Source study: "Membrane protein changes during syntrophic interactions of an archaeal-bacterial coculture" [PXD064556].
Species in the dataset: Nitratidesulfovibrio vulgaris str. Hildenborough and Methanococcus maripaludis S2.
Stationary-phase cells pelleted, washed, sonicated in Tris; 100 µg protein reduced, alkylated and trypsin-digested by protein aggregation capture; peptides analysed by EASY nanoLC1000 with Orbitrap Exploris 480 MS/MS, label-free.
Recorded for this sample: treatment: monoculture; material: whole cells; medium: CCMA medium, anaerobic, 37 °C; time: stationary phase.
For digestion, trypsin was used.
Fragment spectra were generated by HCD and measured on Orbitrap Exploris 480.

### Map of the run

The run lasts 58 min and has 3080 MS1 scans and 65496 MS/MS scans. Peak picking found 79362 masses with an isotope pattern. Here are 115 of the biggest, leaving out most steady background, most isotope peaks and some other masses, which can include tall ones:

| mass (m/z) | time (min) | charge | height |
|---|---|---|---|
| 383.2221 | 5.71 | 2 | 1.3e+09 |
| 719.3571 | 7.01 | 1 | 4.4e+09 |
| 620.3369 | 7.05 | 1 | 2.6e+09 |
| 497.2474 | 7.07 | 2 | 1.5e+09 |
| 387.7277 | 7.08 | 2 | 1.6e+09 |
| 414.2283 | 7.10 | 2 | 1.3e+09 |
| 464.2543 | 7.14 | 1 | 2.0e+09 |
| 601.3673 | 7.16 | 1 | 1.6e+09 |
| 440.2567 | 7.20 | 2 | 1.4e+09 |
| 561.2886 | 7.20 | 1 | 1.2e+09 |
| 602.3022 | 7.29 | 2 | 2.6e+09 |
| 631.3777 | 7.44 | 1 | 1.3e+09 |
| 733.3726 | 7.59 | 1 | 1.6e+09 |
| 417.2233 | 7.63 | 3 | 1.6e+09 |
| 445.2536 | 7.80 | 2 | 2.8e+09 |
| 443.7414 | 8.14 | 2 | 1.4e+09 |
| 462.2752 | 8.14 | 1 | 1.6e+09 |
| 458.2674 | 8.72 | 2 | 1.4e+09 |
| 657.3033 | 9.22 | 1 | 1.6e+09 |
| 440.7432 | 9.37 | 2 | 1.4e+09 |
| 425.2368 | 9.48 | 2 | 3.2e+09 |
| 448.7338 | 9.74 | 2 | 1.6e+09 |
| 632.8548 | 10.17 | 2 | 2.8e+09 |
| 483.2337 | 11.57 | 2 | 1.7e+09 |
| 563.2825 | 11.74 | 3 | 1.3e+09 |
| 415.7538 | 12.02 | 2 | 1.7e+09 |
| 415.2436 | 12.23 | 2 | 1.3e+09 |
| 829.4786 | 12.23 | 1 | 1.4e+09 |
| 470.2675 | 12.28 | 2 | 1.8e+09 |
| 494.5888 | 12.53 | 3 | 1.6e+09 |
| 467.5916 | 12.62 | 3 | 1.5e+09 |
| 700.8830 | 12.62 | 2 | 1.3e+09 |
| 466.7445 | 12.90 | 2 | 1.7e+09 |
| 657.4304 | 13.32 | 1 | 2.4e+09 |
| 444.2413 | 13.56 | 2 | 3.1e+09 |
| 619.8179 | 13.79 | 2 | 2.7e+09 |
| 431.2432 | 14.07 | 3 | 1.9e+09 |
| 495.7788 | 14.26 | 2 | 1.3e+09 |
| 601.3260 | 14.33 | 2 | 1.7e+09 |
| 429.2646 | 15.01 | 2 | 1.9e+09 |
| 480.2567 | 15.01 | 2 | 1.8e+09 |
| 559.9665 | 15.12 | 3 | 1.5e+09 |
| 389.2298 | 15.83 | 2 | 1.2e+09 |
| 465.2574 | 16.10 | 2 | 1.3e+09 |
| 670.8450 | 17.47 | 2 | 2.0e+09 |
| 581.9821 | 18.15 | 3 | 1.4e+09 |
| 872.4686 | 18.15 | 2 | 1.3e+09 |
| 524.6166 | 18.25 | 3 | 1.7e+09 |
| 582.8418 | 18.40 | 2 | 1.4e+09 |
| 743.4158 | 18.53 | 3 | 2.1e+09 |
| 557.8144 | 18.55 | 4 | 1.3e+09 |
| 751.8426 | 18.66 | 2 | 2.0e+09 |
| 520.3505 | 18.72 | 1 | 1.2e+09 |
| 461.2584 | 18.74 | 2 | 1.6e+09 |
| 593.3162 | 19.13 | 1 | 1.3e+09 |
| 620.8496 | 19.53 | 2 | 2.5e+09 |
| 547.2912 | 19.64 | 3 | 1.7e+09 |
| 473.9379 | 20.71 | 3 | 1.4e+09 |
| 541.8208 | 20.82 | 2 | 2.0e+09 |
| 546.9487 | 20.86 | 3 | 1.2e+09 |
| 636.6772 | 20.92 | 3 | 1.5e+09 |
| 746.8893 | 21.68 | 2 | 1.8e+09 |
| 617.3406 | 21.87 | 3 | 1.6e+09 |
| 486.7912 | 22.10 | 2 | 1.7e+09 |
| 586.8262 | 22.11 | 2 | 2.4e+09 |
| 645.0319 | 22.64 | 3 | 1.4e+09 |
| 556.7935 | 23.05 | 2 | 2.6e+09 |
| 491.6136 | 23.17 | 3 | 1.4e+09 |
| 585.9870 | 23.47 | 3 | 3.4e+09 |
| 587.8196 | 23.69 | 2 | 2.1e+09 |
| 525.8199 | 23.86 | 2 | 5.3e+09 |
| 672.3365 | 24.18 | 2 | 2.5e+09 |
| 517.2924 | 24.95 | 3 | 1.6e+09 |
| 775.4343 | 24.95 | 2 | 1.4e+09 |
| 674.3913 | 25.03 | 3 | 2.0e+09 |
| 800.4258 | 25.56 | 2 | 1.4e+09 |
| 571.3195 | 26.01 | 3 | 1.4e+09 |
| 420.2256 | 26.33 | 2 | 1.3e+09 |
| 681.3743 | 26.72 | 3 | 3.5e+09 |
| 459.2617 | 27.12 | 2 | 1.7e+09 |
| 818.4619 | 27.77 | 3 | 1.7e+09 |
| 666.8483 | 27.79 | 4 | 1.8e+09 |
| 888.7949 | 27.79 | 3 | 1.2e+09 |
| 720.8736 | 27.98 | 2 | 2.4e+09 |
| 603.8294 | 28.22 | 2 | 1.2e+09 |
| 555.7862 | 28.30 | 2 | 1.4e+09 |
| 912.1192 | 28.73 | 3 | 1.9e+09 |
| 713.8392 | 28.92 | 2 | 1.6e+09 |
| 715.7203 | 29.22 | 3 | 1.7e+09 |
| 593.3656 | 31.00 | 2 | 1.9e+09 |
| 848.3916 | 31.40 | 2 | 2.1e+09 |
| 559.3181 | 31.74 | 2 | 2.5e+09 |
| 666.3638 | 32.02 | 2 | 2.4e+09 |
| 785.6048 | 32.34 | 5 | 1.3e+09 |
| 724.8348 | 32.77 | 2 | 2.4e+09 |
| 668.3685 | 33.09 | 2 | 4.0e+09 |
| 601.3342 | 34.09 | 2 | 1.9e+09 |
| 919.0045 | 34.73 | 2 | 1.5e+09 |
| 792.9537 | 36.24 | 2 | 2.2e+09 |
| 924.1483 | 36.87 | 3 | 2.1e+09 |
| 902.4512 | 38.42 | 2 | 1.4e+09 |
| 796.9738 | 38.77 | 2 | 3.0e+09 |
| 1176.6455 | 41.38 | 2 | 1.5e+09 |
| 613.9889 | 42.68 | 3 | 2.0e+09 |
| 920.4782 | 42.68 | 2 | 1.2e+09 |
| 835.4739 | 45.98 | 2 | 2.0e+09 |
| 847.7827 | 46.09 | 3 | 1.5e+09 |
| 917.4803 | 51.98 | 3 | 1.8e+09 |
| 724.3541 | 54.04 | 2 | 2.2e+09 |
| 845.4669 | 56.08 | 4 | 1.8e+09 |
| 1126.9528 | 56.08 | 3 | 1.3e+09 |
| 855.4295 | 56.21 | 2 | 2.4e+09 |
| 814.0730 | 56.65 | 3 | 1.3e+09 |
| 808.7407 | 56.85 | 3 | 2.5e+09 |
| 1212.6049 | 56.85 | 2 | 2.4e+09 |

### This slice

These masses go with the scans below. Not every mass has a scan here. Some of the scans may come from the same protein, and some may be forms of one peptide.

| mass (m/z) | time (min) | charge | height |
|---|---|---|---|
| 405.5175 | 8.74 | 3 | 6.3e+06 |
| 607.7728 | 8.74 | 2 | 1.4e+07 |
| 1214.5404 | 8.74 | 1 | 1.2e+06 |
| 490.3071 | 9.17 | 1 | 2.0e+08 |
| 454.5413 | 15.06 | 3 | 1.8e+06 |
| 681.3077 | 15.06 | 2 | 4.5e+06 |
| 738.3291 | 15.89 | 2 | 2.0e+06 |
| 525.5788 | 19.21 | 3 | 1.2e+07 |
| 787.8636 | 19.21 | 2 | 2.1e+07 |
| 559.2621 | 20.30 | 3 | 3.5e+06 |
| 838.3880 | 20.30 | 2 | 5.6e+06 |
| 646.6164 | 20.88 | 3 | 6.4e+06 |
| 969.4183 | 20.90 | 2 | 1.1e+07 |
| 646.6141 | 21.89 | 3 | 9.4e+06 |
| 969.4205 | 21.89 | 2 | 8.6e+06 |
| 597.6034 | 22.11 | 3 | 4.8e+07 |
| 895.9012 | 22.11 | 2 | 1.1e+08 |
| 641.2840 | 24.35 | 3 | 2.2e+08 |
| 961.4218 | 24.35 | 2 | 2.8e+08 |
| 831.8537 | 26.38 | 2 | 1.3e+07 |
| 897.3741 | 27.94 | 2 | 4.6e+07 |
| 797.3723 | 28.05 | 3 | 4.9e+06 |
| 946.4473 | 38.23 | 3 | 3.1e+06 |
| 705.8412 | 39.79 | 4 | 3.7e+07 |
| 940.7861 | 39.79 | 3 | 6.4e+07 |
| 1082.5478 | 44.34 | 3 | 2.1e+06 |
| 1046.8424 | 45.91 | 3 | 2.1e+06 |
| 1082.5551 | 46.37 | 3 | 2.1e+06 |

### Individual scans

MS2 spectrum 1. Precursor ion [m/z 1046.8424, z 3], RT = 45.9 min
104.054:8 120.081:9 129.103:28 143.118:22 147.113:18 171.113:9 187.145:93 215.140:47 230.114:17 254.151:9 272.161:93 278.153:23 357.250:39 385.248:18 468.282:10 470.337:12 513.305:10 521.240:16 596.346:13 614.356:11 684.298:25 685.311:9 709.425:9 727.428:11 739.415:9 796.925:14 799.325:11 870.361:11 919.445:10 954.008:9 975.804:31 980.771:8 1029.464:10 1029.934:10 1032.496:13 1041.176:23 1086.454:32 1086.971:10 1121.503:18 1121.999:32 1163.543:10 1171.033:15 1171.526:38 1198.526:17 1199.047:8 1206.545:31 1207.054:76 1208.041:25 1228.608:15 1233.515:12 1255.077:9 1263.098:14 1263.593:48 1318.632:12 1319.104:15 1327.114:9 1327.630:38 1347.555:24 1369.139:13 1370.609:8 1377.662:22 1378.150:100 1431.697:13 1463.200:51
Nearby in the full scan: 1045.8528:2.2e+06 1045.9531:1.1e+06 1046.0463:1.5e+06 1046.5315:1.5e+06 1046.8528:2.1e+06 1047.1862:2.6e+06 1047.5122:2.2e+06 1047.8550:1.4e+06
Sequence: TLGITQLAVAINKMDTVNFSEADYNEMK and a sodium ion in place of a proton (+21.982 Da), position not fixed by the fragments
Probability correct: 0.90
Identified fragments:
mz,ion
104.054,imm M
120.081,imm F
129.103,y1-H2O
143.118,internal LG-CO
147.113,y1
171.113,internal LG
187.145,a2
215.140,b2
230.114,internal TQ
254.151,b3-H2O
272.161,b3
278.153,y2
357.250,a4
385.248,b4
468.282,b5-H2O
521.240,y4
596.346,b6-H2O
614.356,b6
684.298,y5
709.425,b7-H2O
727.428,b7
799.325,y6
870.361,y7
1041.176,precursor-NH3+++
1086.454,y9
1121.503,y19++
1121.999,y19++ M+1
1171.033,y20++
1171.526,y20++ M+1
1206.545,y21++
1207.054,y21++ M+1
1233.515,y10
1263.098,y22++
1327.114,y23++
1347.555,y11
1369.139,y24-NH3++
1377.662,y24++

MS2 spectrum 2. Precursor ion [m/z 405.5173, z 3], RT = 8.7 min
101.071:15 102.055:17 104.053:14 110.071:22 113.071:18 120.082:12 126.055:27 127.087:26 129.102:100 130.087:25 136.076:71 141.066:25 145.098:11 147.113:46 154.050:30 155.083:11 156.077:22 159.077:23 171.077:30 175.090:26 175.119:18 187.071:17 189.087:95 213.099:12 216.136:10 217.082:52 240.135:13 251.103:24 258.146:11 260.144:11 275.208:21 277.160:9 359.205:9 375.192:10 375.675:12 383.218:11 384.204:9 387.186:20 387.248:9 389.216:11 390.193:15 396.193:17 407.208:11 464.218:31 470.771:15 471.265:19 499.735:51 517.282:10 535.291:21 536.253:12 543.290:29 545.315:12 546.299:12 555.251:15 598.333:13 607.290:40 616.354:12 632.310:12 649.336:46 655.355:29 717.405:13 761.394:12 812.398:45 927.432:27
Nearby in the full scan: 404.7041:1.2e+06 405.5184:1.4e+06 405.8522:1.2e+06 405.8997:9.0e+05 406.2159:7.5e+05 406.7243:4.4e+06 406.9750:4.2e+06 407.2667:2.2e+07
Sequence: SEADYNEMKK
Probability correct: 0.99
Identified fragments:
mz,ion
102.055,imm E
104.053,imm M
129.102,y1-H2O
130.087,y1-NH3
136.076,imm Y
147.113,y1
159.077,internal AD-CO
187.071,internal AD
189.087,a2
217.082,b2
260.144,internal MK
275.208,y2
464.218,y7++
499.735,y8++
517.282,y4-H2O
535.291,y4
555.251,y9-H2O++
632.310,y5-NH3
649.336,y5
812.398,y6
927.432,y7

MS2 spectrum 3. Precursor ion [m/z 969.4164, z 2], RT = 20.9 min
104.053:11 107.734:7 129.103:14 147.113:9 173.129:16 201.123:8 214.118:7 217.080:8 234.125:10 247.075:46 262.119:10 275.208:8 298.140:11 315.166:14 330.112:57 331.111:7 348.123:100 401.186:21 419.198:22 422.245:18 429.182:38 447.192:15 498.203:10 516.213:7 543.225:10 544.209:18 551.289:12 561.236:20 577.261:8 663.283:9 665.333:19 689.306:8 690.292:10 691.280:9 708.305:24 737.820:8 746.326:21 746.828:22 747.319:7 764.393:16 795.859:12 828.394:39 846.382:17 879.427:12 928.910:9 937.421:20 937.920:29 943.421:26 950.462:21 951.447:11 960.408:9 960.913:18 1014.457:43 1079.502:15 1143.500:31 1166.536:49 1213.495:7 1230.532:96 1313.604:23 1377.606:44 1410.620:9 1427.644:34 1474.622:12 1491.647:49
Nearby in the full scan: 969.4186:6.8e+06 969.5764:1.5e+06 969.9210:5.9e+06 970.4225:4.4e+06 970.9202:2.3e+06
Sequence: MDTVNFSEADYNEM[+15.9949]KK
Probability correct: 0.99
Identified fragments:
mz,ion
104.053,imm M
129.103,y1-H2O
147.113,y1
173.129,internal TV-CO
201.123,internal TV
214.118,internal VN
217.080,internal DT
234.125,internal NF-CO
247.075,b2
262.119,internal NF
275.208,y2
315.166,internal TVN
330.112,b3-H2O
348.123,b3
419.198,a4
422.245,y3
429.182,b4-H2O
447.192,b4
543.225,b5-H2O
544.209,b5-NH3
551.289,y4
561.236,b5
665.333,y5
689.306,y11++
690.292,b6-H2O
691.280,b6-NH3
708.305,b6
737.820,y12-NH3++
746.326,y12++
746.828,y12++ M+1
764.393,y6-CH4SO
795.859,y13++
828.394,y6
846.382,y14++
879.427,y7-CH4SO
937.421,precursor-CH4SO++
937.920,precursor-CH4SO++ M+1
943.421,y7
950.462,y8-CH4SO
960.408,precursor-H2O++
960.913,precursor-NH3++
1014.457,y8
1079.502,y9-CH4SO
1143.500,y9
1166.536,y10-CH4SO
1230.532,y10
1313.604,y11-CH4SO
1377.606,y11
1427.644,y12-CH4SO
1474.622,y12-NH3
1491.647,y12

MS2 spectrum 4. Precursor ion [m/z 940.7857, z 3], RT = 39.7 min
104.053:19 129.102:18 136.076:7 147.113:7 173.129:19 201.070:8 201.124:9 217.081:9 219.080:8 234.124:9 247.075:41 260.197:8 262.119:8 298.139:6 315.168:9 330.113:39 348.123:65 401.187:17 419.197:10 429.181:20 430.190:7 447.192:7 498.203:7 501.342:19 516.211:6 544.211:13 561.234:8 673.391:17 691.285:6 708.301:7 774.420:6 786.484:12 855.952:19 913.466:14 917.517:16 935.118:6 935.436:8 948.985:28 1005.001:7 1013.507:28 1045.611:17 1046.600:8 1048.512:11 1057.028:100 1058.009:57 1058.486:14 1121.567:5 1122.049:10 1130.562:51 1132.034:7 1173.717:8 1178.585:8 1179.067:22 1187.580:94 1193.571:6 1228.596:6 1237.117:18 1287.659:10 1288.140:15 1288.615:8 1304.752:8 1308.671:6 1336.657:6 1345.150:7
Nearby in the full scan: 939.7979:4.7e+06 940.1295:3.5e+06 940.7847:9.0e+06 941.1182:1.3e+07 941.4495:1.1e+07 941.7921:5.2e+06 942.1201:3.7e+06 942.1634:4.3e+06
Compared with scan 3, the neutral mass is about 882.52 Da heavier. Recurring here: that scan's b2, b3, b4, b5, b6 and y1. Moved by the same mass, divided by the ion's charge: scan 3's y3 to 1304.752 (y11 here), y11++ to 1130.562 (y19++ here), y12++ to 1187.580 (y20++ here), y13++ to 1237.117 (y21++ here).
Sequence: MDTVNFSEADYNEMKKMLGDQLLK
Probability correct: 0.99
Identified fragments:
mz,ion
104.053,imm M
129.102,y1-H2O
136.076,imm Y
147.113,y1
173.129,internal TV-CO
201.124,internal TV
217.081,internal DT
219.080,a2
234.124,internal NF-CO
247.075,b2
260.197,y2
262.119,internal NF
315.168,internal TVN
330.113,b3-H2O
348.123,b3
419.197,a4
429.181,b4-H2O
447.192,b4
501.342,y4
544.211,b5-NH3
561.234,b5
673.391,y6
691.285,b6-NH3
708.301,b6
774.420,y13++
855.952,y14++
913.466,y15++
917.517,y8
948.985,y16++
1005.001,y17-NH3++
1013.507,y17++
1045.611,y9
1048.512,y18-NH3++
1057.028,y18++
1122.049,y19-NH3++
1130.562,y19++
1173.717,y10
1178.585,y20-H2O++
1179.067,y20-NH3++
1187.580,y20++
1228.596,y21-NH3++
1237.117,y21++
1304.752,y11
1345.150,y23++

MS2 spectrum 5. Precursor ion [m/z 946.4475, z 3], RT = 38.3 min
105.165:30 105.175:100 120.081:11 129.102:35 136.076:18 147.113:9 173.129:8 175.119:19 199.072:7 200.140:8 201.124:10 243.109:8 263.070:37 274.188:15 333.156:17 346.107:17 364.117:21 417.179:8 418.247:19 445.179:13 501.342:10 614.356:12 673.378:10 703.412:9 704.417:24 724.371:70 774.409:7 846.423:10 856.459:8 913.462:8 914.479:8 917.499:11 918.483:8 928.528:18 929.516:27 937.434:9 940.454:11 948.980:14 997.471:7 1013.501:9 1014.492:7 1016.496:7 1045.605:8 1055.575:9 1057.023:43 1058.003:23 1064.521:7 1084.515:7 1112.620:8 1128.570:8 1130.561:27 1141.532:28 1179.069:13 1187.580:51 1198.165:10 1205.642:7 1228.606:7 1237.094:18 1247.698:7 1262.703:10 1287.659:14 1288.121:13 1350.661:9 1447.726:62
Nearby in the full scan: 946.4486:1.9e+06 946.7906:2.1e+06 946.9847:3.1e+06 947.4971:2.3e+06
Sequence: M[+15.9949]DTVNFSEADYNEMKKMLGDQLLK selected as M+1
Probability correct: 0.95
Identified fragments:
mz,ion
120.081,imm F
129.102,y1-H2O
136.076,imm Y
147.113,y1
199.072,b2-CH4SO
263.070,b2
346.107,b3-H2O
364.117,b3
417.179,internal MLGD
445.179,b4-H2O
501.342,y4
673.378,y6
774.409,y13++
913.462,y15++
917.499,y8
940.454,precursor-NH3+++
948.980,y16++
1013.501,y17++
1045.605,y9
1057.023,y18++
1130.561,y19++
1179.069,y20-NH3++
1187.580,y20++
1228.606,y21-NH3++
1237.094,y21++

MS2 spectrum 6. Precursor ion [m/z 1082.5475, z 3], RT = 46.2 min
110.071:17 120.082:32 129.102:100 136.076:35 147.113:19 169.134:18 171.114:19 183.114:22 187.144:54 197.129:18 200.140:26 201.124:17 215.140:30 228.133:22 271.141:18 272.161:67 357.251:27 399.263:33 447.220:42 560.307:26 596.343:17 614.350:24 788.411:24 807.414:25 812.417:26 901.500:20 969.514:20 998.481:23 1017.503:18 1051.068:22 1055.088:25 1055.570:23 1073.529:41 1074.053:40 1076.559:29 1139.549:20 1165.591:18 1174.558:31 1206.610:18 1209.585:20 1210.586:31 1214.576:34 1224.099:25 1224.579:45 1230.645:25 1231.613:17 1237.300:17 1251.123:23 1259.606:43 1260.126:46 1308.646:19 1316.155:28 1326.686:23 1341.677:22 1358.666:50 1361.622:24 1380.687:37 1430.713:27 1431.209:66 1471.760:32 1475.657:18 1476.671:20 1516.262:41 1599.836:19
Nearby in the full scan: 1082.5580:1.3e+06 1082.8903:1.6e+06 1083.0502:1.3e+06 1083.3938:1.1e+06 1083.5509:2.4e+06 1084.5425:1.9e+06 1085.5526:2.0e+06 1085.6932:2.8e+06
Sequence: TLGITQLAVAINKMDTVNFSEADYNEMKK selected as M+1
Probability correct: 0.80
Runners-up: TLGITQ[+0.9840]LAVAINKMDTVNFSEADYNEMKK (prob. 0.10)
A deamidated peptide is hard to tell from a heavier isotope of the unmodified one.
Identified fragments for the first candidate:
mz,ion
120.082,imm F
129.102,y1-H2O
136.076,imm Y
147.113,y1
187.144,a2
197.129,b2-H2O
215.140,b2
272.161,b3
596.343,b6-H2O
614.350,b6
812.417,y6
998.481,y8
1051.068,b20-NH3++
1076.559,precursor-NH3+++
1174.558,y20++
1224.099,y21++
1259.606,y22++
1316.155,y23++
1361.622,y11
1430.713,y25++
1431.209,y25++ M+1
1475.657,y12
1476.671,y12 M+1

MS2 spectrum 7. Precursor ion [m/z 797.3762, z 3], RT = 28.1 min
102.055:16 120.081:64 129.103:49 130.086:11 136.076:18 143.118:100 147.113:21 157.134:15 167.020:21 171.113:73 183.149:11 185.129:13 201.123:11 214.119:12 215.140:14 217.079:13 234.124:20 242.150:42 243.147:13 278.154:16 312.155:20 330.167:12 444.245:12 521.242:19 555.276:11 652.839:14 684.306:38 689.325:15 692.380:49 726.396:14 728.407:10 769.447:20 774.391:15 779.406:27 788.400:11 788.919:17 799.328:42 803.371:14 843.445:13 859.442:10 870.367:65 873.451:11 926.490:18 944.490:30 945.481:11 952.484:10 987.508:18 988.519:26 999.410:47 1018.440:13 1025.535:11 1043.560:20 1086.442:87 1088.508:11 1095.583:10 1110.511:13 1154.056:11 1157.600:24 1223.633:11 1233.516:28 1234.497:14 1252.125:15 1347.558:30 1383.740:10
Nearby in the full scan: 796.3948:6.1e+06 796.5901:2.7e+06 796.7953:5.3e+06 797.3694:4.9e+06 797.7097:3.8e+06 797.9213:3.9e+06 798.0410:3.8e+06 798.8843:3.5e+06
Relative to scan 1, the neutral mass is about 748.40 Da lighter. Recurring here: scan 1's y2, y4, y5, y6, y7, y9, y10 and y11.
Sequence: AVAINKMDTVNFSEADYNEMK
Probability correct: 0.99
Identified fragments:
mz,ion
102.055,imm E
120.081,imm F
129.103,y1-H2O
130.086,y1-NH3
136.076,imm Y
143.118,a2
147.113,y1
157.134,internal AI-CO
171.113,b2
185.129,internal AI
201.123,internal TV
214.119,internal VN
242.150,b3
243.147,internal NK
278.154,y2
521.242,y4
652.839,b12++
684.306,y5
728.407,b7
799.328,y6
843.445,b8
870.367,y7
926.490,b9-H2O
944.490,b9
999.410,y8
1018.440,y17++
1043.560,b10
1086.442,y9
1110.511,y19++
1157.600,b11
1233.516,y10
1347.558,y11

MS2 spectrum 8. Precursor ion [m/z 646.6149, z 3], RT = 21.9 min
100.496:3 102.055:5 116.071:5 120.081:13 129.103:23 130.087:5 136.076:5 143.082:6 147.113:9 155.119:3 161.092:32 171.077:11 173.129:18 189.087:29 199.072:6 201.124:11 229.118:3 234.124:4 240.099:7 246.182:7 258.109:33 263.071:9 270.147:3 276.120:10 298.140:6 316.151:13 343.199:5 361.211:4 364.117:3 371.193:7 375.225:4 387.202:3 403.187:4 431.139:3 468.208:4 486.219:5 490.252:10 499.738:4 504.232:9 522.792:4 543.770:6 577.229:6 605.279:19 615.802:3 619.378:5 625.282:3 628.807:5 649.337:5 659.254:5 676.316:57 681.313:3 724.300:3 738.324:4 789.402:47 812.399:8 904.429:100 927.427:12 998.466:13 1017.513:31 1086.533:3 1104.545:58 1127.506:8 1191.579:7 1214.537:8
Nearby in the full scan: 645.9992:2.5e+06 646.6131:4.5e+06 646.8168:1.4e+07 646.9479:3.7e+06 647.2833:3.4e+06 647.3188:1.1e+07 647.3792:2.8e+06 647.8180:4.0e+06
Compared with scan 2, the neutral mass is about 723.29 Da heavier. Recurring here: that scan's y1, y5, y6, y7 and y8++.
Sequence: M[+15.9949]DTVNFSEADYNEMKK
Probability correct: 0.99
Identified fragments:
mz,ion
102.055,imm E
120.081,imm F
129.103,y1-H2O
130.087,y1-NH3
136.076,imm Y
147.113,y1
199.072,b2-CH4SO
263.071,b2
364.117,b3
499.738,y8++
577.229,b5
625.282,precursor-CH4SO+++
649.337,y5
681.313,y11++
724.300,b6
738.324,y12++
812.399,y6
927.427,y7
998.466,y8
1127.506,y9
1214.537,y10
Likely interfering peptide: TSSLDLADDEVK/2 at m/z 646.82, with b2 189.087, y2 246.182, b3 276.120, y3 375.225, y4 490.252, b5 504.232, y5 605.279, y6 676.316, y7 789.402, y8 904.429, y9 1017.513, y10 1104.545, y11 1191.579

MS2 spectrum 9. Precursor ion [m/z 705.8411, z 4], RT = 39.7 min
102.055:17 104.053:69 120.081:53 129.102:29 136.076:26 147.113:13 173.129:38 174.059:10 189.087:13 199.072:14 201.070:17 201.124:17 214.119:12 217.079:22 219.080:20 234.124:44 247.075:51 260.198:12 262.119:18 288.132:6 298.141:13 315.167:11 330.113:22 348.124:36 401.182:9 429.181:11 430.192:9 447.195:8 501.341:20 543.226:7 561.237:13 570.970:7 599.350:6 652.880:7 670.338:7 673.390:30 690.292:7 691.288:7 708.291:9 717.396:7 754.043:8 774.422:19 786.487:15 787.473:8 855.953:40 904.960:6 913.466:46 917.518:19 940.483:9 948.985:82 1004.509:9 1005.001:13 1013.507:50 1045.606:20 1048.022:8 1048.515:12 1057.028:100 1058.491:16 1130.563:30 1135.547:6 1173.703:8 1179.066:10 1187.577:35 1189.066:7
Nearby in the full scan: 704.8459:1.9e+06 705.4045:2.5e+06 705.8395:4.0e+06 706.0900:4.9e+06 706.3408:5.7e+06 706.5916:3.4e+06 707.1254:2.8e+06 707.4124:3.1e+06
Same neutral mass as scan 4, in a different charge state and at about the same time. Recurring here: that scan's y13++, y14++, y15++, y16++, y17++, y18++, y19++ and y20++.
Sequence: MDTVNFSEADYNEMKKMLGDQLLK
Probability correct: 0.99
Identified fragments:
mz,ion
102.055,imm E
104.053,imm M
120.081,imm F
129.102,y1-H2O
136.076,imm Y
147.113,y1
173.129,internal TV-CO
201.124,internal TV
214.119,internal VN
219.080,a2
234.124,internal NF-CO
247.075,b2
260.198,y2
262.119,internal NF
315.167,internal TVN
330.113,b3-H2O
348.124,b3
429.181,b4-H2O
430.192,internal DTVN
447.195,b4
501.341,y4
543.226,b5-H2O
561.237,b5
570.970,y14+++
599.350,y5-NH3
652.880,y11++
673.390,y6
690.292,b6-H2O
717.396,y12++
754.043,y19+++
774.422,y13++
855.953,y14++
904.960,y15-NH3++
913.466,y15++
917.518,y8
940.483,y16-NH3++
948.985,y16++
1004.509,y17-H2O++
1005.001,y17-NH3++
1013.507,y17++
1045.606,y9
1048.022,y18-H2O++
1048.515,y18-NH3++
1057.028,y18++
1130.563,y19++
1173.703,y10
1179.066,y20-NH3++
1187.577,y20++

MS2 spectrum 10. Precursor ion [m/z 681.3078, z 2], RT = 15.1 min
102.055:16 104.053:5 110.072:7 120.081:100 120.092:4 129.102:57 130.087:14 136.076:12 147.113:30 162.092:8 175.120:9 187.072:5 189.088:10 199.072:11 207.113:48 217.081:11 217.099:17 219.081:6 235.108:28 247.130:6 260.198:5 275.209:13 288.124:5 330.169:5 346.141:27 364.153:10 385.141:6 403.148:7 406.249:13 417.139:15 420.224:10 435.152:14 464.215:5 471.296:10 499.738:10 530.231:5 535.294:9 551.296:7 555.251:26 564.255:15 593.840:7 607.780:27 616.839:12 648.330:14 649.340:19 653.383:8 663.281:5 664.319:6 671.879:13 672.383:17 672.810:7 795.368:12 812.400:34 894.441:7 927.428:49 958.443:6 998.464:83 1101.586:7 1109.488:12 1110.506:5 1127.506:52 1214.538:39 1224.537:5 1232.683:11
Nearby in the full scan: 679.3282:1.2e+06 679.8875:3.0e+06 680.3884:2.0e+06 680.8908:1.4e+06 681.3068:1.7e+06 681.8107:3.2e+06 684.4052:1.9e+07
Against scan 2, this peptide measures about 147.07 Da heavier. The peaks in common include scan 2's y1, y2, y4, y5, y6, y7, y7++ and y8++. Shifted by that mass: that scan's b2 to 364.153 (b3 here).
Sequence: FSEADYNEMKK
Probability correct: 0.99
Identified fragments:
mz,ion
102.055,imm E
104.053,imm M
120.081,imm F
129.102,y1-H2O
130.087,y1-NH3
136.076,imm Y
147.113,y1
187.072,internal AD
189.088,internal SE-CO
199.072,internal SE-H2O
207.113,a2
217.081,internal SE
217.099,b2-H2O
235.108,b2
275.209,y2
346.141,b3-H2O
364.153,b3
403.148,internal SEAD
406.249,y3
464.215,y7++
499.738,y8++
535.294,y4
555.251,y9-H2O++
564.255,y9++
607.780,y10++
649.340,y5
795.368,y6-NH3
812.400,y6
927.428,y7
998.464,y8
1109.488,y9-H2O
1127.506,y9
1214.538,y10

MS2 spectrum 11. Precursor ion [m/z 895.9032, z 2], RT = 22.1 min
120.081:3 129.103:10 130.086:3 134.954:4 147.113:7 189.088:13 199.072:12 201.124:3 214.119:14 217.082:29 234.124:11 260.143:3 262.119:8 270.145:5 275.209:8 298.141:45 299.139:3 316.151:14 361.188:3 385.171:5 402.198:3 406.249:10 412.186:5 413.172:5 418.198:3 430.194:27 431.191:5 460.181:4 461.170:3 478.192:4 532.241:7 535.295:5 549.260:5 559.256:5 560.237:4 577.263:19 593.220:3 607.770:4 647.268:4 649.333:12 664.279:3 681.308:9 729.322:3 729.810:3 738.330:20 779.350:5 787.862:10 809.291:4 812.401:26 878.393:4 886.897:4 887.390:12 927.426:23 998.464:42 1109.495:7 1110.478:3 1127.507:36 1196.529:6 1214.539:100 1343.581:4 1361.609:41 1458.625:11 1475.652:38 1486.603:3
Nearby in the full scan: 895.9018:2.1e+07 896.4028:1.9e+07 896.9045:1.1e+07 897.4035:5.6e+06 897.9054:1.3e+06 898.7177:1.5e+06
Against scan 10, this peptide measures about 429.19 Da heavier. Shared peaks include that scan's y4, y5, y6, y7, y8, y9, y10 and y10++.
Sequence: DTVNFSEADYNEMKK
Probability correct: 0.99
Identified fragments:
mz,ion
120.081,imm F
129.103,y1-H2O
130.086,y1-NH3
147.113,y1
189.088,a2
199.072,b2-H2O
201.124,internal TV
214.119,internal VN
217.082,b2
234.124,internal NF-CO
260.143,internal MK
262.119,internal NF
275.209,y2
298.141,b3-H2O
316.151,b3
361.188,internal VNF
402.198,a4
406.249,y3
412.186,b4-H2O
413.172,b4-NH3
430.194,b4
478.192,internal NFSE
535.295,y4
559.256,b5-H2O
560.237,b5-NH3
577.263,b5
607.770,y10++
647.268,b6-NH3
649.333,y5
681.308,y11++
729.322,y12-H2O++
729.810,y12-NH3++
738.330,y12++
779.350,y13-NH3++
787.862,y13++
812.401,y6
886.897,precursor-H2O++
887.390,precursor-NH3++
927.426,y7
998.464,y8
1109.495,y9-H2O
1110.478,y9-NH3
1127.507,y9
1196.529,y10-H2O
1214.539,y10
1361.609,y11
1458.625,y12-NH3
1475.652,y12

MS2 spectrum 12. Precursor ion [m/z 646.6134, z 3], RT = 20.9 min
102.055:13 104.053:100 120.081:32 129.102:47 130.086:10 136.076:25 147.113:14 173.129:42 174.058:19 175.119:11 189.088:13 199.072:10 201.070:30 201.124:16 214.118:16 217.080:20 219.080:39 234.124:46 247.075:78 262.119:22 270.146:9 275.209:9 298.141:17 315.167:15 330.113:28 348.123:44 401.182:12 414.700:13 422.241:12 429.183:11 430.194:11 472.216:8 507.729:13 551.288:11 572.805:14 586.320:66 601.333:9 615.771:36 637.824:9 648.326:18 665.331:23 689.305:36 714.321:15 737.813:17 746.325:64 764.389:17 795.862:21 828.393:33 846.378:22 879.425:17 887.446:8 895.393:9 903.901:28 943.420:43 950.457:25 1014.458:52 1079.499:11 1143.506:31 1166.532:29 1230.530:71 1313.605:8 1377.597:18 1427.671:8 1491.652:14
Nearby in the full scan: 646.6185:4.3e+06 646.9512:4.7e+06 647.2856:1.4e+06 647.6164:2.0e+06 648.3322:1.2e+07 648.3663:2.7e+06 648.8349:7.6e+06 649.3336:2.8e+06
Same neutral mass as scan 3, in a different charge state and at about the same time. The peaks in common include scan 3's y9, y10, y11, y11++, y12, y12++, y13++ and y14++.
Sequence: MDTVNFSEADYNEM[+15.9949]KK
Probability correct: 0.99
Identified fragments:
mz,ion
102.055,imm E
104.053,imm M
120.081,imm F
129.102,y1-H2O
130.086,y1-NH3
136.076,imm Y
147.113,y1
173.129,internal TV-CO
201.124,internal TV
214.118,internal VN
219.080,a2
234.124,internal NF-CO
247.075,b2
262.119,internal NF
275.209,y2
315.167,internal TVN
330.113,b3-H2O
348.123,b3
414.700,y6++
422.241,y3
429.183,b4-H2O
430.194,internal DTVN
472.216,y7++
507.729,y8++
551.288,y4
601.333,y5-CH4SO
615.771,y10++
665.331,y5
689.305,y11++
737.813,y12-NH3++
746.325,y12++
795.862,y13++
828.393,y6
846.378,y14++
879.425,y7-CH4SO
895.393,y15-NH3++
903.901,y15++
943.420,y7
950.457,y8-CH4SO
1014.458,y8
1079.499,y9-CH4SO
1143.506,y9
1166.532,y10-CH4SO
1230.530,y10
1313.605,y11-CH4SO
1377.597,y11
1491.652,y12

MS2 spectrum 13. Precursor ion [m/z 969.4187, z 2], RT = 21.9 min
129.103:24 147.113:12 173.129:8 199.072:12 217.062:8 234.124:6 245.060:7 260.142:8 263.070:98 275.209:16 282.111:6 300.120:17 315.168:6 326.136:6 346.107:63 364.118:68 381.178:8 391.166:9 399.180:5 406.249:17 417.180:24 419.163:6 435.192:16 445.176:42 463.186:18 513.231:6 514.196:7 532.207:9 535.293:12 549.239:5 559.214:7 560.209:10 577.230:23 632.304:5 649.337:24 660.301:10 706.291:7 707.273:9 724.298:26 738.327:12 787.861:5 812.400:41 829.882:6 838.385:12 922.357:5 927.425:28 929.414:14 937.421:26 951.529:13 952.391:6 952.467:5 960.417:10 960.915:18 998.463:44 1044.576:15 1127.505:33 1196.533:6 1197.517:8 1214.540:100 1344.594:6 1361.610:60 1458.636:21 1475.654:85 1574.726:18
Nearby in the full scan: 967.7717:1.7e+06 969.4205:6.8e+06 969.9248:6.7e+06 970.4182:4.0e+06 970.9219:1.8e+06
Same neutral mass as scan 8, at another charge and at about the same time. Shared peaks include that scan's y1, y5, y6, y7, y8, y9, y10 and y12++.
Sequence: M[+15.9949]DTVNFSEADYNEMKK
Probability correct: 0.99
Identified fragments:
mz,ion
129.103,y1-H2O
147.113,y1
199.072,b2-CH4SO
245.060,b2-H2O
260.142,internal MK
263.070,b2
275.209,y2
300.120,b3-CH4SO
315.168,internal TVN
346.107,b3-H2O
364.118,b3
406.249,y3
435.192,a4
445.176,b4-H2O
463.186,b4
513.231,b5-CH4SO
535.293,y4
549.239,a5
559.214,b5-H2O
560.209,b5-NH3
577.230,b5
632.304,y5-NH3
649.337,y5
660.301,b6-CH4SO
706.291,b6-H2O
707.273,b6-NH3
724.298,b6
738.327,y12++
787.861,y13++
812.400,y6
829.882,y14-NH3++
838.385,y14++
922.357,b8-H2O
927.425,y7
937.421,precursor-CH4SO++
960.417,precursor-H2O++
960.915,precursor-NH3++
998.463,y8
1127.505,y9
1196.533,y10-H2O
1197.517,y10-NH3
1214.540,y10
1361.610,y11
1458.636,y12-NH3
1475.654,y12
1574.726,y13

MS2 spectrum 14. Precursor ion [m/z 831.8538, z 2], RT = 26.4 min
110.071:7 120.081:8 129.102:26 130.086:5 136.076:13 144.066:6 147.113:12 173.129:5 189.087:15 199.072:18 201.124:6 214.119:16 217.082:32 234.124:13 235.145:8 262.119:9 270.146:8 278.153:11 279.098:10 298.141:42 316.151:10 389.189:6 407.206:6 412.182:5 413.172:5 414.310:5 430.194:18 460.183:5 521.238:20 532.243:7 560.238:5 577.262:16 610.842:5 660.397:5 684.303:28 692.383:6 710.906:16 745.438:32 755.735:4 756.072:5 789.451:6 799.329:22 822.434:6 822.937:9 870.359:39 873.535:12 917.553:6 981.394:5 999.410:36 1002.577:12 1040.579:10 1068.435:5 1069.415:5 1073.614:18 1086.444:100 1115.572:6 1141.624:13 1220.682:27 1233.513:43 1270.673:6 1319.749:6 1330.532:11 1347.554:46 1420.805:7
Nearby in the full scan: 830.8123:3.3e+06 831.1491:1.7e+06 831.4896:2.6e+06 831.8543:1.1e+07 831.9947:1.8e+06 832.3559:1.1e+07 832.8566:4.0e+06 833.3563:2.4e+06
Compared with scan 11, this peptide measures about 128.10 Da lighter. Recurring here: that scan's b2, b3, b4, b5 and y1. Moved by the same mass: scan 11's y3 to 278.153 (y2 here), y5 to 521.238 (y4 here), y6 to 684.303 (y5 here), y7 to 799.329 (y6 here), y8 to 870.359 (y7 here).
Sequence: DTVNFSEADYNEMK
Probability correct: 0.99
Identified fragments:
mz,ion
120.081,imm F
129.102,y1-H2O
130.086,y1-NH3
136.076,imm Y
147.113,y1
173.129,internal TV-CO
189.087,a2
199.072,b2-H2O
201.124,internal TV
214.119,internal VN
217.082,b2
234.124,internal NF-CO
262.119,internal NF
278.153,y2
279.098,internal DY
298.141,b3-H2O
316.151,b3
389.189,y3-H2O
412.182,b4-H2O
413.172,b4-NH3
430.194,b4
521.238,y4
560.238,b5-NH3
577.262,b5
684.303,y5
799.329,y6
870.359,y7
981.394,y8-H2O
999.410,y8
1068.435,y9-H2O
1069.415,y9-NH3
1086.444,y9
1233.513,y10
1330.532,y11-NH3
1347.554,y11

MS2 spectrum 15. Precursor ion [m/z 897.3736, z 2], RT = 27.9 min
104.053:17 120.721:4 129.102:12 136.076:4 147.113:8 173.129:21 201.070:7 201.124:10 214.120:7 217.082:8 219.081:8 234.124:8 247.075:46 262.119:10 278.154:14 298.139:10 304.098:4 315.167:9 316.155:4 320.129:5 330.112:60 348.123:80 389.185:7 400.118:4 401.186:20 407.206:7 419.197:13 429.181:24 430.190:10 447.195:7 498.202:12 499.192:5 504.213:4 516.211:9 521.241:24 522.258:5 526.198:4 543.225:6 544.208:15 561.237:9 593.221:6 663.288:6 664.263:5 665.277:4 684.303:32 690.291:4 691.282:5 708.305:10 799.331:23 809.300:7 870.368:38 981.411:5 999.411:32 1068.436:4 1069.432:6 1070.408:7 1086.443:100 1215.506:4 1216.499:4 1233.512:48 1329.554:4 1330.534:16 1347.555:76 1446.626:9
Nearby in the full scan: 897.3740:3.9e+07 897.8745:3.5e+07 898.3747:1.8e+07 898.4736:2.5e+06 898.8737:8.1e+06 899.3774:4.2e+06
Against scan 14, this peptide measures about 131.04 Da heavier. The peaks in common include scan 14's y4, y5, y6, y7, y8, y9, y10 and y11. Moved by the same mass: that scan's b2 to 348.123 (b3 here), b3 to 447.195 (b4 here), b4 to 561.237 (b5 here), b5 to 708.305 (b6 here).
Sequence: MDTVNFSEADYNEMK
Probability correct: 0.99
Identified fragments:
mz,ion
104.053,imm M
129.102,y1-H2O
136.076,imm Y
147.113,y1
173.129,internal TV-CO
201.124,internal TV
214.120,internal VN
217.082,internal DT
219.081,a2
234.124,internal NF-CO
247.075,b2
262.119,internal NF
278.154,y2
315.167,internal TVN
320.129,a3
330.112,b3-H2O
348.123,b3
389.185,y3-H2O
419.197,a4
429.181,b4-H2O
447.195,b4
504.213,y4-NH3
521.241,y4
543.225,b5-H2O
544.208,b5-NH3
561.237,b5
665.277,y11-H2O++
684.303,y5
690.291,b6-H2O
691.282,b6-NH3
708.305,b6
799.331,y6
870.368,y7
999.411,y8
1068.436,y9-H2O
1086.443,y9
1215.506,y10-H2O
1216.499,y10-H2O M+1
1233.512,y10
1329.554,y11-H2O
1330.534,y11-NH3
1347.555,y11
1446.626,y12

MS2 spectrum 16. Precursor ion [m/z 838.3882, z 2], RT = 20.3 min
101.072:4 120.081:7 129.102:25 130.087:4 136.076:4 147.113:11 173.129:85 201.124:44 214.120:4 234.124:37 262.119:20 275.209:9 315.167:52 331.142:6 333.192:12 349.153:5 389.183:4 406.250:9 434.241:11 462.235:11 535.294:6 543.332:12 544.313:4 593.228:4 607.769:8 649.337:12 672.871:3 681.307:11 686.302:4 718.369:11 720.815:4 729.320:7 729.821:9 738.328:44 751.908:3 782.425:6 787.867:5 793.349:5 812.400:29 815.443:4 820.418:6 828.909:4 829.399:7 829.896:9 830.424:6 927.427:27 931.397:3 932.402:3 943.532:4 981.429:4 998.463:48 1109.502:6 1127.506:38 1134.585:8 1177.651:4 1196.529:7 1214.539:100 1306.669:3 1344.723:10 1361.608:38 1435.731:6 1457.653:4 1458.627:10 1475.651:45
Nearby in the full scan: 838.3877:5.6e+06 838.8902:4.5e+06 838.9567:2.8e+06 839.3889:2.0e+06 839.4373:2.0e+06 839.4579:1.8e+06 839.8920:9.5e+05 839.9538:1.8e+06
Compared with scan 11, the neutral mass is about 115.03 Da lighter. Shared peaks include that scan's y9, y10, y10++, y11, y11++, y12, y12++ and y13++. Moved by the same mass: that scan's b3 to 201.124 (b2 here), b4 to 315.167 (b3 here), b5 to 462.235 (b4 here).
Sequence: TVNFSEADYNEMKK
Probability correct: 0.99
Identified fragments:
mz,ion
120.081,imm F
129.102,y1-H2O
130.087,y1-NH3
136.076,imm Y
147.113,y1
173.129,a2
201.124,b2
214.120,internal VN
234.124,internal NF-CO
262.119,internal NF
275.209,y2
315.167,b3
331.142,internal NFS-H2O
349.153,internal NFS
389.183,internal EMK
406.250,y3
434.241,a4
462.235,b4
535.294,y4
607.769,y10++
649.337,y5
681.307,y11++
729.320,y12-H2O++
729.821,y12-NH3++
738.328,y12++
787.867,y13++
812.400,y6
927.427,y7
981.429,y8-NH3
998.463,y8
1109.502,y9-H2O
1127.506,y9
1196.529,y10-H2O
1214.539,y10
1361.608,y11
1457.653,y12-H2O
1458.627,y12-NH3
1475.651,y12

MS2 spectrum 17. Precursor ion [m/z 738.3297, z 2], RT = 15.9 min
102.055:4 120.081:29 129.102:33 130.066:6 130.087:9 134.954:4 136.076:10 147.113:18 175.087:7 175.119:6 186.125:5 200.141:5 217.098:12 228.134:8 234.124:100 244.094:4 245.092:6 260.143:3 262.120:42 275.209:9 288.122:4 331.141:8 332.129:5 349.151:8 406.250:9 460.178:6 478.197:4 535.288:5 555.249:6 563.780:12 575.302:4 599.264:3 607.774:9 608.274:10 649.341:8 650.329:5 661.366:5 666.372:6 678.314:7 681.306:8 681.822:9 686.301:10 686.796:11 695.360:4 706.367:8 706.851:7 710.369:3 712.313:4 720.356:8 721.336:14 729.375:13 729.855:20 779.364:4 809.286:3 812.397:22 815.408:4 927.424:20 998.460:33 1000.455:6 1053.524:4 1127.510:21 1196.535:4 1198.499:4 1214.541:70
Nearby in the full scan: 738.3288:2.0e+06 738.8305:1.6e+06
Relative to scan 10, this peptide measures about 114.04 Da heavier. The peaks in common include scan 10's y4, y5, y6, y7, y8, y9, y10 and y10++. Shifted by that mass: that scan's b2 to 349.151 (b3 here), b3 to 478.197 (b4 here).
Sequence: NFSEADYNEMKK
Probability correct: 0.99
Identified fragments:
mz,ion
102.055,imm E
120.081,imm F
129.102,y1-H2O
130.087,y1-NH3
136.076,imm Y
147.113,y1
234.124,a2
244.094,internal NE
245.092,b2-NH3
260.143,internal MK
262.120,b2
275.209,y2
288.122,internal SEA
331.141,b3-H2O
332.129,b3-NH3
349.151,b3
406.250,y3
460.178,b4-H2O
478.197,b4
535.288,y4
555.249,y9-H2O++
599.264,y10-NH3++
607.774,y10++
608.274,y10++ M+1
649.341,y5
681.306,y11++
812.397,y6
927.424,y7
998.460,y8
1127.510,y9
1196.535,y10-H2O
1214.541,y10

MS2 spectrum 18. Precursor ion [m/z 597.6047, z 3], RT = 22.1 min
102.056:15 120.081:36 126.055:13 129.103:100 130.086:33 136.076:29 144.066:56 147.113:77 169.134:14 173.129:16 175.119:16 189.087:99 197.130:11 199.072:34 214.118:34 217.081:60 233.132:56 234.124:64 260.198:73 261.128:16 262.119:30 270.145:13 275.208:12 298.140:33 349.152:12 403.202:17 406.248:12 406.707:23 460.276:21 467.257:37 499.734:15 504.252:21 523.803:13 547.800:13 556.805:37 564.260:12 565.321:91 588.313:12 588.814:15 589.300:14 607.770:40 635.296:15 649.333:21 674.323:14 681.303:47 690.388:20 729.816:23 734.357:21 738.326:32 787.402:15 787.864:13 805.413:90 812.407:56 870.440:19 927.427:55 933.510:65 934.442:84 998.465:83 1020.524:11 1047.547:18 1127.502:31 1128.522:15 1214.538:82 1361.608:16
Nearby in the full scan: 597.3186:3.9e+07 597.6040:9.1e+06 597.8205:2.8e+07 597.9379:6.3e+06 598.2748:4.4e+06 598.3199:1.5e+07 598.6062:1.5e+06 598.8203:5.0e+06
The same neutral mass as scan 11, at another charge and at about the same time. Shared peaks include scan 11's y8, y9, y10, y10++, y11, y11++, y12++ and y13++.
Sequence: DTVNFSEADYNEMKK
Probability correct: 0.99
Identified fragments:
mz,ion
102.056,imm E
120.081,imm F
129.103,y1-H2O
130.086,y1-NH3
136.076,imm Y
147.113,y1
189.087,a2
199.072,b2-H2O
214.118,internal VN
217.081,b2
234.124,internal NF-CO
262.119,internal NF
275.208,y2
298.140,b3-H2O
349.152,internal NFS
406.248,y3
406.707,y6++
499.734,y8++
564.260,y9++
607.770,y10++
649.333,y5
681.303,y11++
729.816,y12-NH3++
738.326,y12++
787.864,y13++
812.407,y6
927.427,y7
998.465,y8
1127.502,y9
1214.538,y10
1361.608,y11

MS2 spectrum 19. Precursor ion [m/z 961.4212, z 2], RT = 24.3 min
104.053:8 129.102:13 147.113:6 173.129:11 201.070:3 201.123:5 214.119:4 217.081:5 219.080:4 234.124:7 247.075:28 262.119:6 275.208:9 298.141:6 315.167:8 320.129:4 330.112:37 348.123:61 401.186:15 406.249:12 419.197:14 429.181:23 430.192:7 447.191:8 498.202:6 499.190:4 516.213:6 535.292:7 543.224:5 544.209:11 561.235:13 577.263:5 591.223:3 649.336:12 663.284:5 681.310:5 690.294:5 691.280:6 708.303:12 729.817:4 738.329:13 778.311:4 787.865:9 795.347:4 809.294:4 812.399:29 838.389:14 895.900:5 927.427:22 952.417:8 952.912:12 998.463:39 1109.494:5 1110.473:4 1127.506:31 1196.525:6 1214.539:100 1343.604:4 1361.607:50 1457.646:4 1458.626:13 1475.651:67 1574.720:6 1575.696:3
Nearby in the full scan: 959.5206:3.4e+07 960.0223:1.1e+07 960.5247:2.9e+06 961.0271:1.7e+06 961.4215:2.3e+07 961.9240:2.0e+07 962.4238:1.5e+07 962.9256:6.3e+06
Relative to scan 3, the neutral mass is about 15.99 Da lighter. Recurring here: that scan's b2, b3, b4, b5, b6, y1 and y2. Moved by the same mass: that scan's y3 to 406.249, y4 to 535.292, y5 to 649.336, y6 to 812.399, y7 to 927.427.
Sequence: MDTVNFSEADYNEMKK
Probability correct: 0.99
Identified fragments:
mz,ion
104.053,imm M
129.102,y1-H2O
147.113,y1
173.129,internal TV-CO
201.123,internal TV
214.119,internal VN
217.081,internal DT
219.080,a2
234.124,internal NF-CO
247.075,b2
262.119,internal NF
275.208,y2
315.167,internal TVN
320.129,a3
330.112,b3-H2O
348.123,b3
406.249,y3
419.197,a4
429.181,b4-H2O
430.192,internal DTVN
447.191,b4
535.292,y4
543.224,b5-H2O
544.209,b5-NH3
561.235,b5
649.336,y5
681.310,y11++
690.294,b6-H2O
691.280,b6-NH3
708.303,b6
729.817,y12-NH3++
738.329,y12++
778.311,b7-NH3
787.865,y13++
812.399,y6
838.389,y14++
895.900,y15++
927.427,y7
952.417,precursor-H2O++
952.912,precursor-NH3++
998.463,y8
1109.494,y9-H2O
1110.473,y9-NH3
1127.506,y9
1196.525,y10-H2O
1214.539,y10
1343.604,y11-H2O
1361.607,y11
1457.646,y12-H2O
1458.626,y12-NH3
1475.651,y12
1574.720,y13

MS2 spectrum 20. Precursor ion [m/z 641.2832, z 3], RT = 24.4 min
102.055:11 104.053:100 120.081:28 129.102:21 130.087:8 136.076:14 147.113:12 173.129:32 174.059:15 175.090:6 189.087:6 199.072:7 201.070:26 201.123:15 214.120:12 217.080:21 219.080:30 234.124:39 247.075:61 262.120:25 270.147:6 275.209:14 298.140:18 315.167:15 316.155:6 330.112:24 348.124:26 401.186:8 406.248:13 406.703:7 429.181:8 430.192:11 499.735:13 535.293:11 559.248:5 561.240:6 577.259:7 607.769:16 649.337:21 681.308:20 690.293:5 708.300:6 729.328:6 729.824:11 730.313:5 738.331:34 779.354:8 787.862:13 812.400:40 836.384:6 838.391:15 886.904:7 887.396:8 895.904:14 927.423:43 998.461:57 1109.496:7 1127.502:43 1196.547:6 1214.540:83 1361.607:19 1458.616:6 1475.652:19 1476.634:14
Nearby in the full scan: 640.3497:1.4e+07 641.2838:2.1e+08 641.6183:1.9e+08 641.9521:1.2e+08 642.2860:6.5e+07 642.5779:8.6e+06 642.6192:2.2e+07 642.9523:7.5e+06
Same neutral mass as scan 19, in a different charge state and at about the same time. Shared peaks include that scan's y10, y11, y11++, y12, y12++, y13++, y14++ and y15++.
Sequence: MDTVNFSEADYNEMKK
Probability correct: 0.99
Identified fragments:
mz,ion
102.055,imm E
104.053,imm M
120.081,imm F
129.102,y1-H2O
130.087,y1-NH3
136.076,imm Y
147.113,y1
173.129,internal TV-CO
201.123,internal TV
214.120,internal VN
219.080,a2
234.124,internal NF-CO
247.075,b2
262.120,internal NF
275.209,y2
315.167,internal TVN
330.112,b3-H2O
348.124,b3
406.248,y3
406.703,y6++
429.181,b4-H2O
430.192,internal DTVN
499.735,y8++
535.293,y4
561.240,b5
607.769,y10++
649.337,y5
681.308,y11++
690.293,b6-H2O
708.300,b6
729.328,y12-H2O++
729.824,y12-NH3++
738.331,y12++
779.354,y13-NH3++
787.862,y13++
812.400,y6
838.391,y14++
886.904,y15-H2O++
887.396,y15-NH3++
895.904,y15++
927.423,y7
998.461,y8
1109.496,y9-H2O
1127.502,y9
1214.540,y10
1361.607,y11
1458.616,y12-NH3
1475.652,y12

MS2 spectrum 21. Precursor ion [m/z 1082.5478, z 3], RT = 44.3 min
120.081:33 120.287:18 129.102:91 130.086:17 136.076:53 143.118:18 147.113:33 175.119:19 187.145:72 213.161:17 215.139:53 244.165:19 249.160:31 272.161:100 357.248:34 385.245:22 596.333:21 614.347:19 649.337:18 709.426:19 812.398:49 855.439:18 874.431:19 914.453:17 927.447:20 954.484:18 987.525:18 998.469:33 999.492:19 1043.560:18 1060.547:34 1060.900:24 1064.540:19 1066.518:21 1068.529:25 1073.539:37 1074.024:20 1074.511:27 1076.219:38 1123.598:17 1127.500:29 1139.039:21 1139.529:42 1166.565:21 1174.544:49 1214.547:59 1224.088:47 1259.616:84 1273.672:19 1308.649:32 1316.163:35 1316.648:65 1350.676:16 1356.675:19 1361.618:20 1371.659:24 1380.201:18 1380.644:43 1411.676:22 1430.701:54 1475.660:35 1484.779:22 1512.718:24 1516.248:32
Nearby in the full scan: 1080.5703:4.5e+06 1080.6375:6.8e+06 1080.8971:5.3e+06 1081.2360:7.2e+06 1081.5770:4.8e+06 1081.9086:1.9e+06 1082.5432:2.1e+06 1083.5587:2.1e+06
Sequence: TLGITQLAVAINKMDTVNFSEADYNEMKK selected as M+1
Probability correct: 0.90
Identified fragments:
mz,ion
120.081,imm F
129.102,y1-H2O
130.086,y1-NH3
136.076,imm Y
147.113,y1
187.145,a2
215.139,b2
244.165,a3
272.161,b3
357.248,a4
385.245,b4
596.333,b6-H2O
614.347,b6
649.337,y5
709.426,b7-H2O
812.398,y6
998.469,y8
1076.219,precursor-H2O+++
1127.500,y9
1139.039,y19++
1174.544,y20++
1214.547,y10
1224.088,y21++
1259.616,y22++
1316.163,y23++
1361.618,y11
1371.659,y24-NH3++
1411.676,b26-NH3++
1430.701,y25++
1475.660,y12

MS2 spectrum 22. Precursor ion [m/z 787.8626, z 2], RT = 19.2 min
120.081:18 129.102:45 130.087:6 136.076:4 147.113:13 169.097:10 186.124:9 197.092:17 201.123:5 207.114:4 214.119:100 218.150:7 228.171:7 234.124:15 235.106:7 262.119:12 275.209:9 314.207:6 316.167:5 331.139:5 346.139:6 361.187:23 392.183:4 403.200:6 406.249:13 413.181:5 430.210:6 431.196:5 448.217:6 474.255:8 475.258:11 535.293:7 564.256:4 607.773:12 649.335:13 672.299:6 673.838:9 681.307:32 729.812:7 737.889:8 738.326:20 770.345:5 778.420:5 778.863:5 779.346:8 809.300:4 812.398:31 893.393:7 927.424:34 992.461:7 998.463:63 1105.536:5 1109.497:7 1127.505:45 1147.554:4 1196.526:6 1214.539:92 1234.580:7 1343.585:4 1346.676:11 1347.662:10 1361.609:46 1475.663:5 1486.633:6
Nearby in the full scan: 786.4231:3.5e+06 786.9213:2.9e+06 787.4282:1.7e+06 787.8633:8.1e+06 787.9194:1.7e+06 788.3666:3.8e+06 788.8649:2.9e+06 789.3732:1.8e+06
Relative to scan 17, the neutral mass is about 99.07 Da heavier. Recurring here: that scan's y5, y6, y7, y8, y9, y10, y10++ and y11++. Shifted by that mass: scan 17's b2 to 361.187 (b3 here), b3 to 448.217 (b4 here).
Sequence: VNFSEADYNEMKK
Probability correct: 0.99
Identified fragments:
mz,ion
120.081,imm F
129.102,y1-H2O
130.087,y1-NH3
136.076,imm Y
147.113,y1
186.124,a2
197.092,b2-NH3
207.114,internal FS-CO
214.119,b2
234.124,internal NF-CO
235.106,internal FS
262.119,internal NF
275.209,y2
361.187,b3
406.249,y3
430.210,b4-H2O
431.196,b4-NH3
448.217,b4
535.293,y4
564.256,y9++
607.773,y10++
649.335,y5
672.299,y11-H2O++
681.307,y11++
729.812,y12-NH3++
738.326,y12++
778.863,precursor-H2O++
779.346,precursor-NH3++
812.398,y6
927.424,y7
998.463,y8
1109.497,y9-H2O
1127.505,y9
1196.526,y10-H2O
1214.539,y10
1343.585,y11-H2O
1361.609,y11

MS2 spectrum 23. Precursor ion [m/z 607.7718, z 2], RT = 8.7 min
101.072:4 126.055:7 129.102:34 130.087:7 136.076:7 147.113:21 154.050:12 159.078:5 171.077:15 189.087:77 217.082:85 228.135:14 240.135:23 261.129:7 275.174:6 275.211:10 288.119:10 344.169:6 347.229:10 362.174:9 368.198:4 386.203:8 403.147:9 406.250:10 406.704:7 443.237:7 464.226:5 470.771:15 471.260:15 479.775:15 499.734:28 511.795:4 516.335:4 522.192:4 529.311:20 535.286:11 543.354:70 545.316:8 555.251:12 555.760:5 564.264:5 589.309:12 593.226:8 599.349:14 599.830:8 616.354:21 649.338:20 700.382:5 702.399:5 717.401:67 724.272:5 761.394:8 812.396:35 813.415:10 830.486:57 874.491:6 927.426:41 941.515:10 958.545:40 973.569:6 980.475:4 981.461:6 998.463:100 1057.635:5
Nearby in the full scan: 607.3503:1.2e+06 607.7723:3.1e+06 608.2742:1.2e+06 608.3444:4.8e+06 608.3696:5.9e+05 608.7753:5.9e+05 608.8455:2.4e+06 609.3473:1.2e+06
The same neutral mass as scan 2, in a different charge state and at about the same time. Shared peaks include that scan's b2, y1, y2, y4, y5, y6, y7 and y8++.
Sequence: SEADYNEMKK
Probability correct: 0.99
Identified fragments:
mz,ion
129.102,y1-H2O
130.087,y1-NH3
136.076,imm Y
147.113,y1
189.087,a2
217.082,b2
275.211,y2
288.119,b3
403.147,b4
406.250,y3
406.704,y6++
499.734,y8++
535.286,y4
555.251,y9-H2O++
564.264,y9++
649.338,y5
812.396,y6
927.426,y7
998.463,y8

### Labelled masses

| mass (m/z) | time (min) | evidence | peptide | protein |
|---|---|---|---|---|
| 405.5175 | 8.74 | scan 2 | SEADYNEMKK | tuf |
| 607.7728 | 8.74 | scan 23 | SEADYNEMKK | tuf |
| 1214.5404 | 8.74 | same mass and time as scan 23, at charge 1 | SEADYNEMKK | tuf |
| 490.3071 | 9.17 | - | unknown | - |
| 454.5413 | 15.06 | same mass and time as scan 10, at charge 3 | FSEADYNEMKK | tuf |
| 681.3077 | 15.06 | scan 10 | FSEADYNEMKK | tuf |
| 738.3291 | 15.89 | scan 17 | NFSEADYNEMKK | tuf |
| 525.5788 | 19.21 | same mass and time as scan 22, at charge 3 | VNFSEADYNEMKK | tuf |
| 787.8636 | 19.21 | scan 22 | VNFSEADYNEMKK | tuf |
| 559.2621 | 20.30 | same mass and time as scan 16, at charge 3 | TVNFSEADYNEMKK | tuf |
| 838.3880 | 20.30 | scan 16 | TVNFSEADYNEMKK | tuf |
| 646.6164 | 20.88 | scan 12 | MDTVNFSEADYNEM[+15.9949]KK | tuf |
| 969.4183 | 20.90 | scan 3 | MDTVNFSEADYNEM[+15.9949]KK | tuf |
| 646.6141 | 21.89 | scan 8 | M[+15.9949]DTVNFSEADYNEMKK | tuf |
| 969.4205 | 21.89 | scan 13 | M[+15.9949]DTVNFSEADYNEMKK | tuf |
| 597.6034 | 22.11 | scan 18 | DTVNFSEADYNEMKK | tuf |
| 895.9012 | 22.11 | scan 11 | DTVNFSEADYNEMKK | tuf |
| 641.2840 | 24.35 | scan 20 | MDTVNFSEADYNEMKK | tuf |
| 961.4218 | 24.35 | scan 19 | MDTVNFSEADYNEMKK | tuf |
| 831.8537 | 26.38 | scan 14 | DTVNFSEADYNEMK | tuf |
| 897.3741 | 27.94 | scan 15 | MDTVNFSEADYNEMK | tuf |
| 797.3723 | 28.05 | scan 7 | AVAINKMDTVNFSEADYNEMK | tuf |
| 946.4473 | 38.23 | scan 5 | M[+15.9949]DTVNFSEADYNEMKKMLGDQLLK selected as M+1 | tuf |
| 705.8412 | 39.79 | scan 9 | MDTVNFSEADYNEMKKMLGDQLLK | tuf |
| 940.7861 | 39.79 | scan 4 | MDTVNFSEADYNEMKKMLGDQLLK | tuf |
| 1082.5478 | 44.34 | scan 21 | TLGITQLAVAINKMDTVNFSEADYNEMKK selected as M+1 | tuf |
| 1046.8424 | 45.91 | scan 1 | TLGITQLAVAINKMDTVNFSEADYNEMK with a sodium ion in place of a proton (+21.982 Da); the site is not settled | tuf |
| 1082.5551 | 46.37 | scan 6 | TLGITQLAVAINKMDTVNFSEADYNEMKK selected as M+1 (uncertain) | tuf |

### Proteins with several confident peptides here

- Scans 1, 2, 3, 4, 5, 6, 7, 8, 9, 10, 11, 12, 13, 14, 15, 16, 17, 18, 19, 20, 21, 22 and 23: 13 peptides of Elongation factor 1-alpha (tuf, Q6LXI1). These scans cover residues 138-174 of its 428 residues.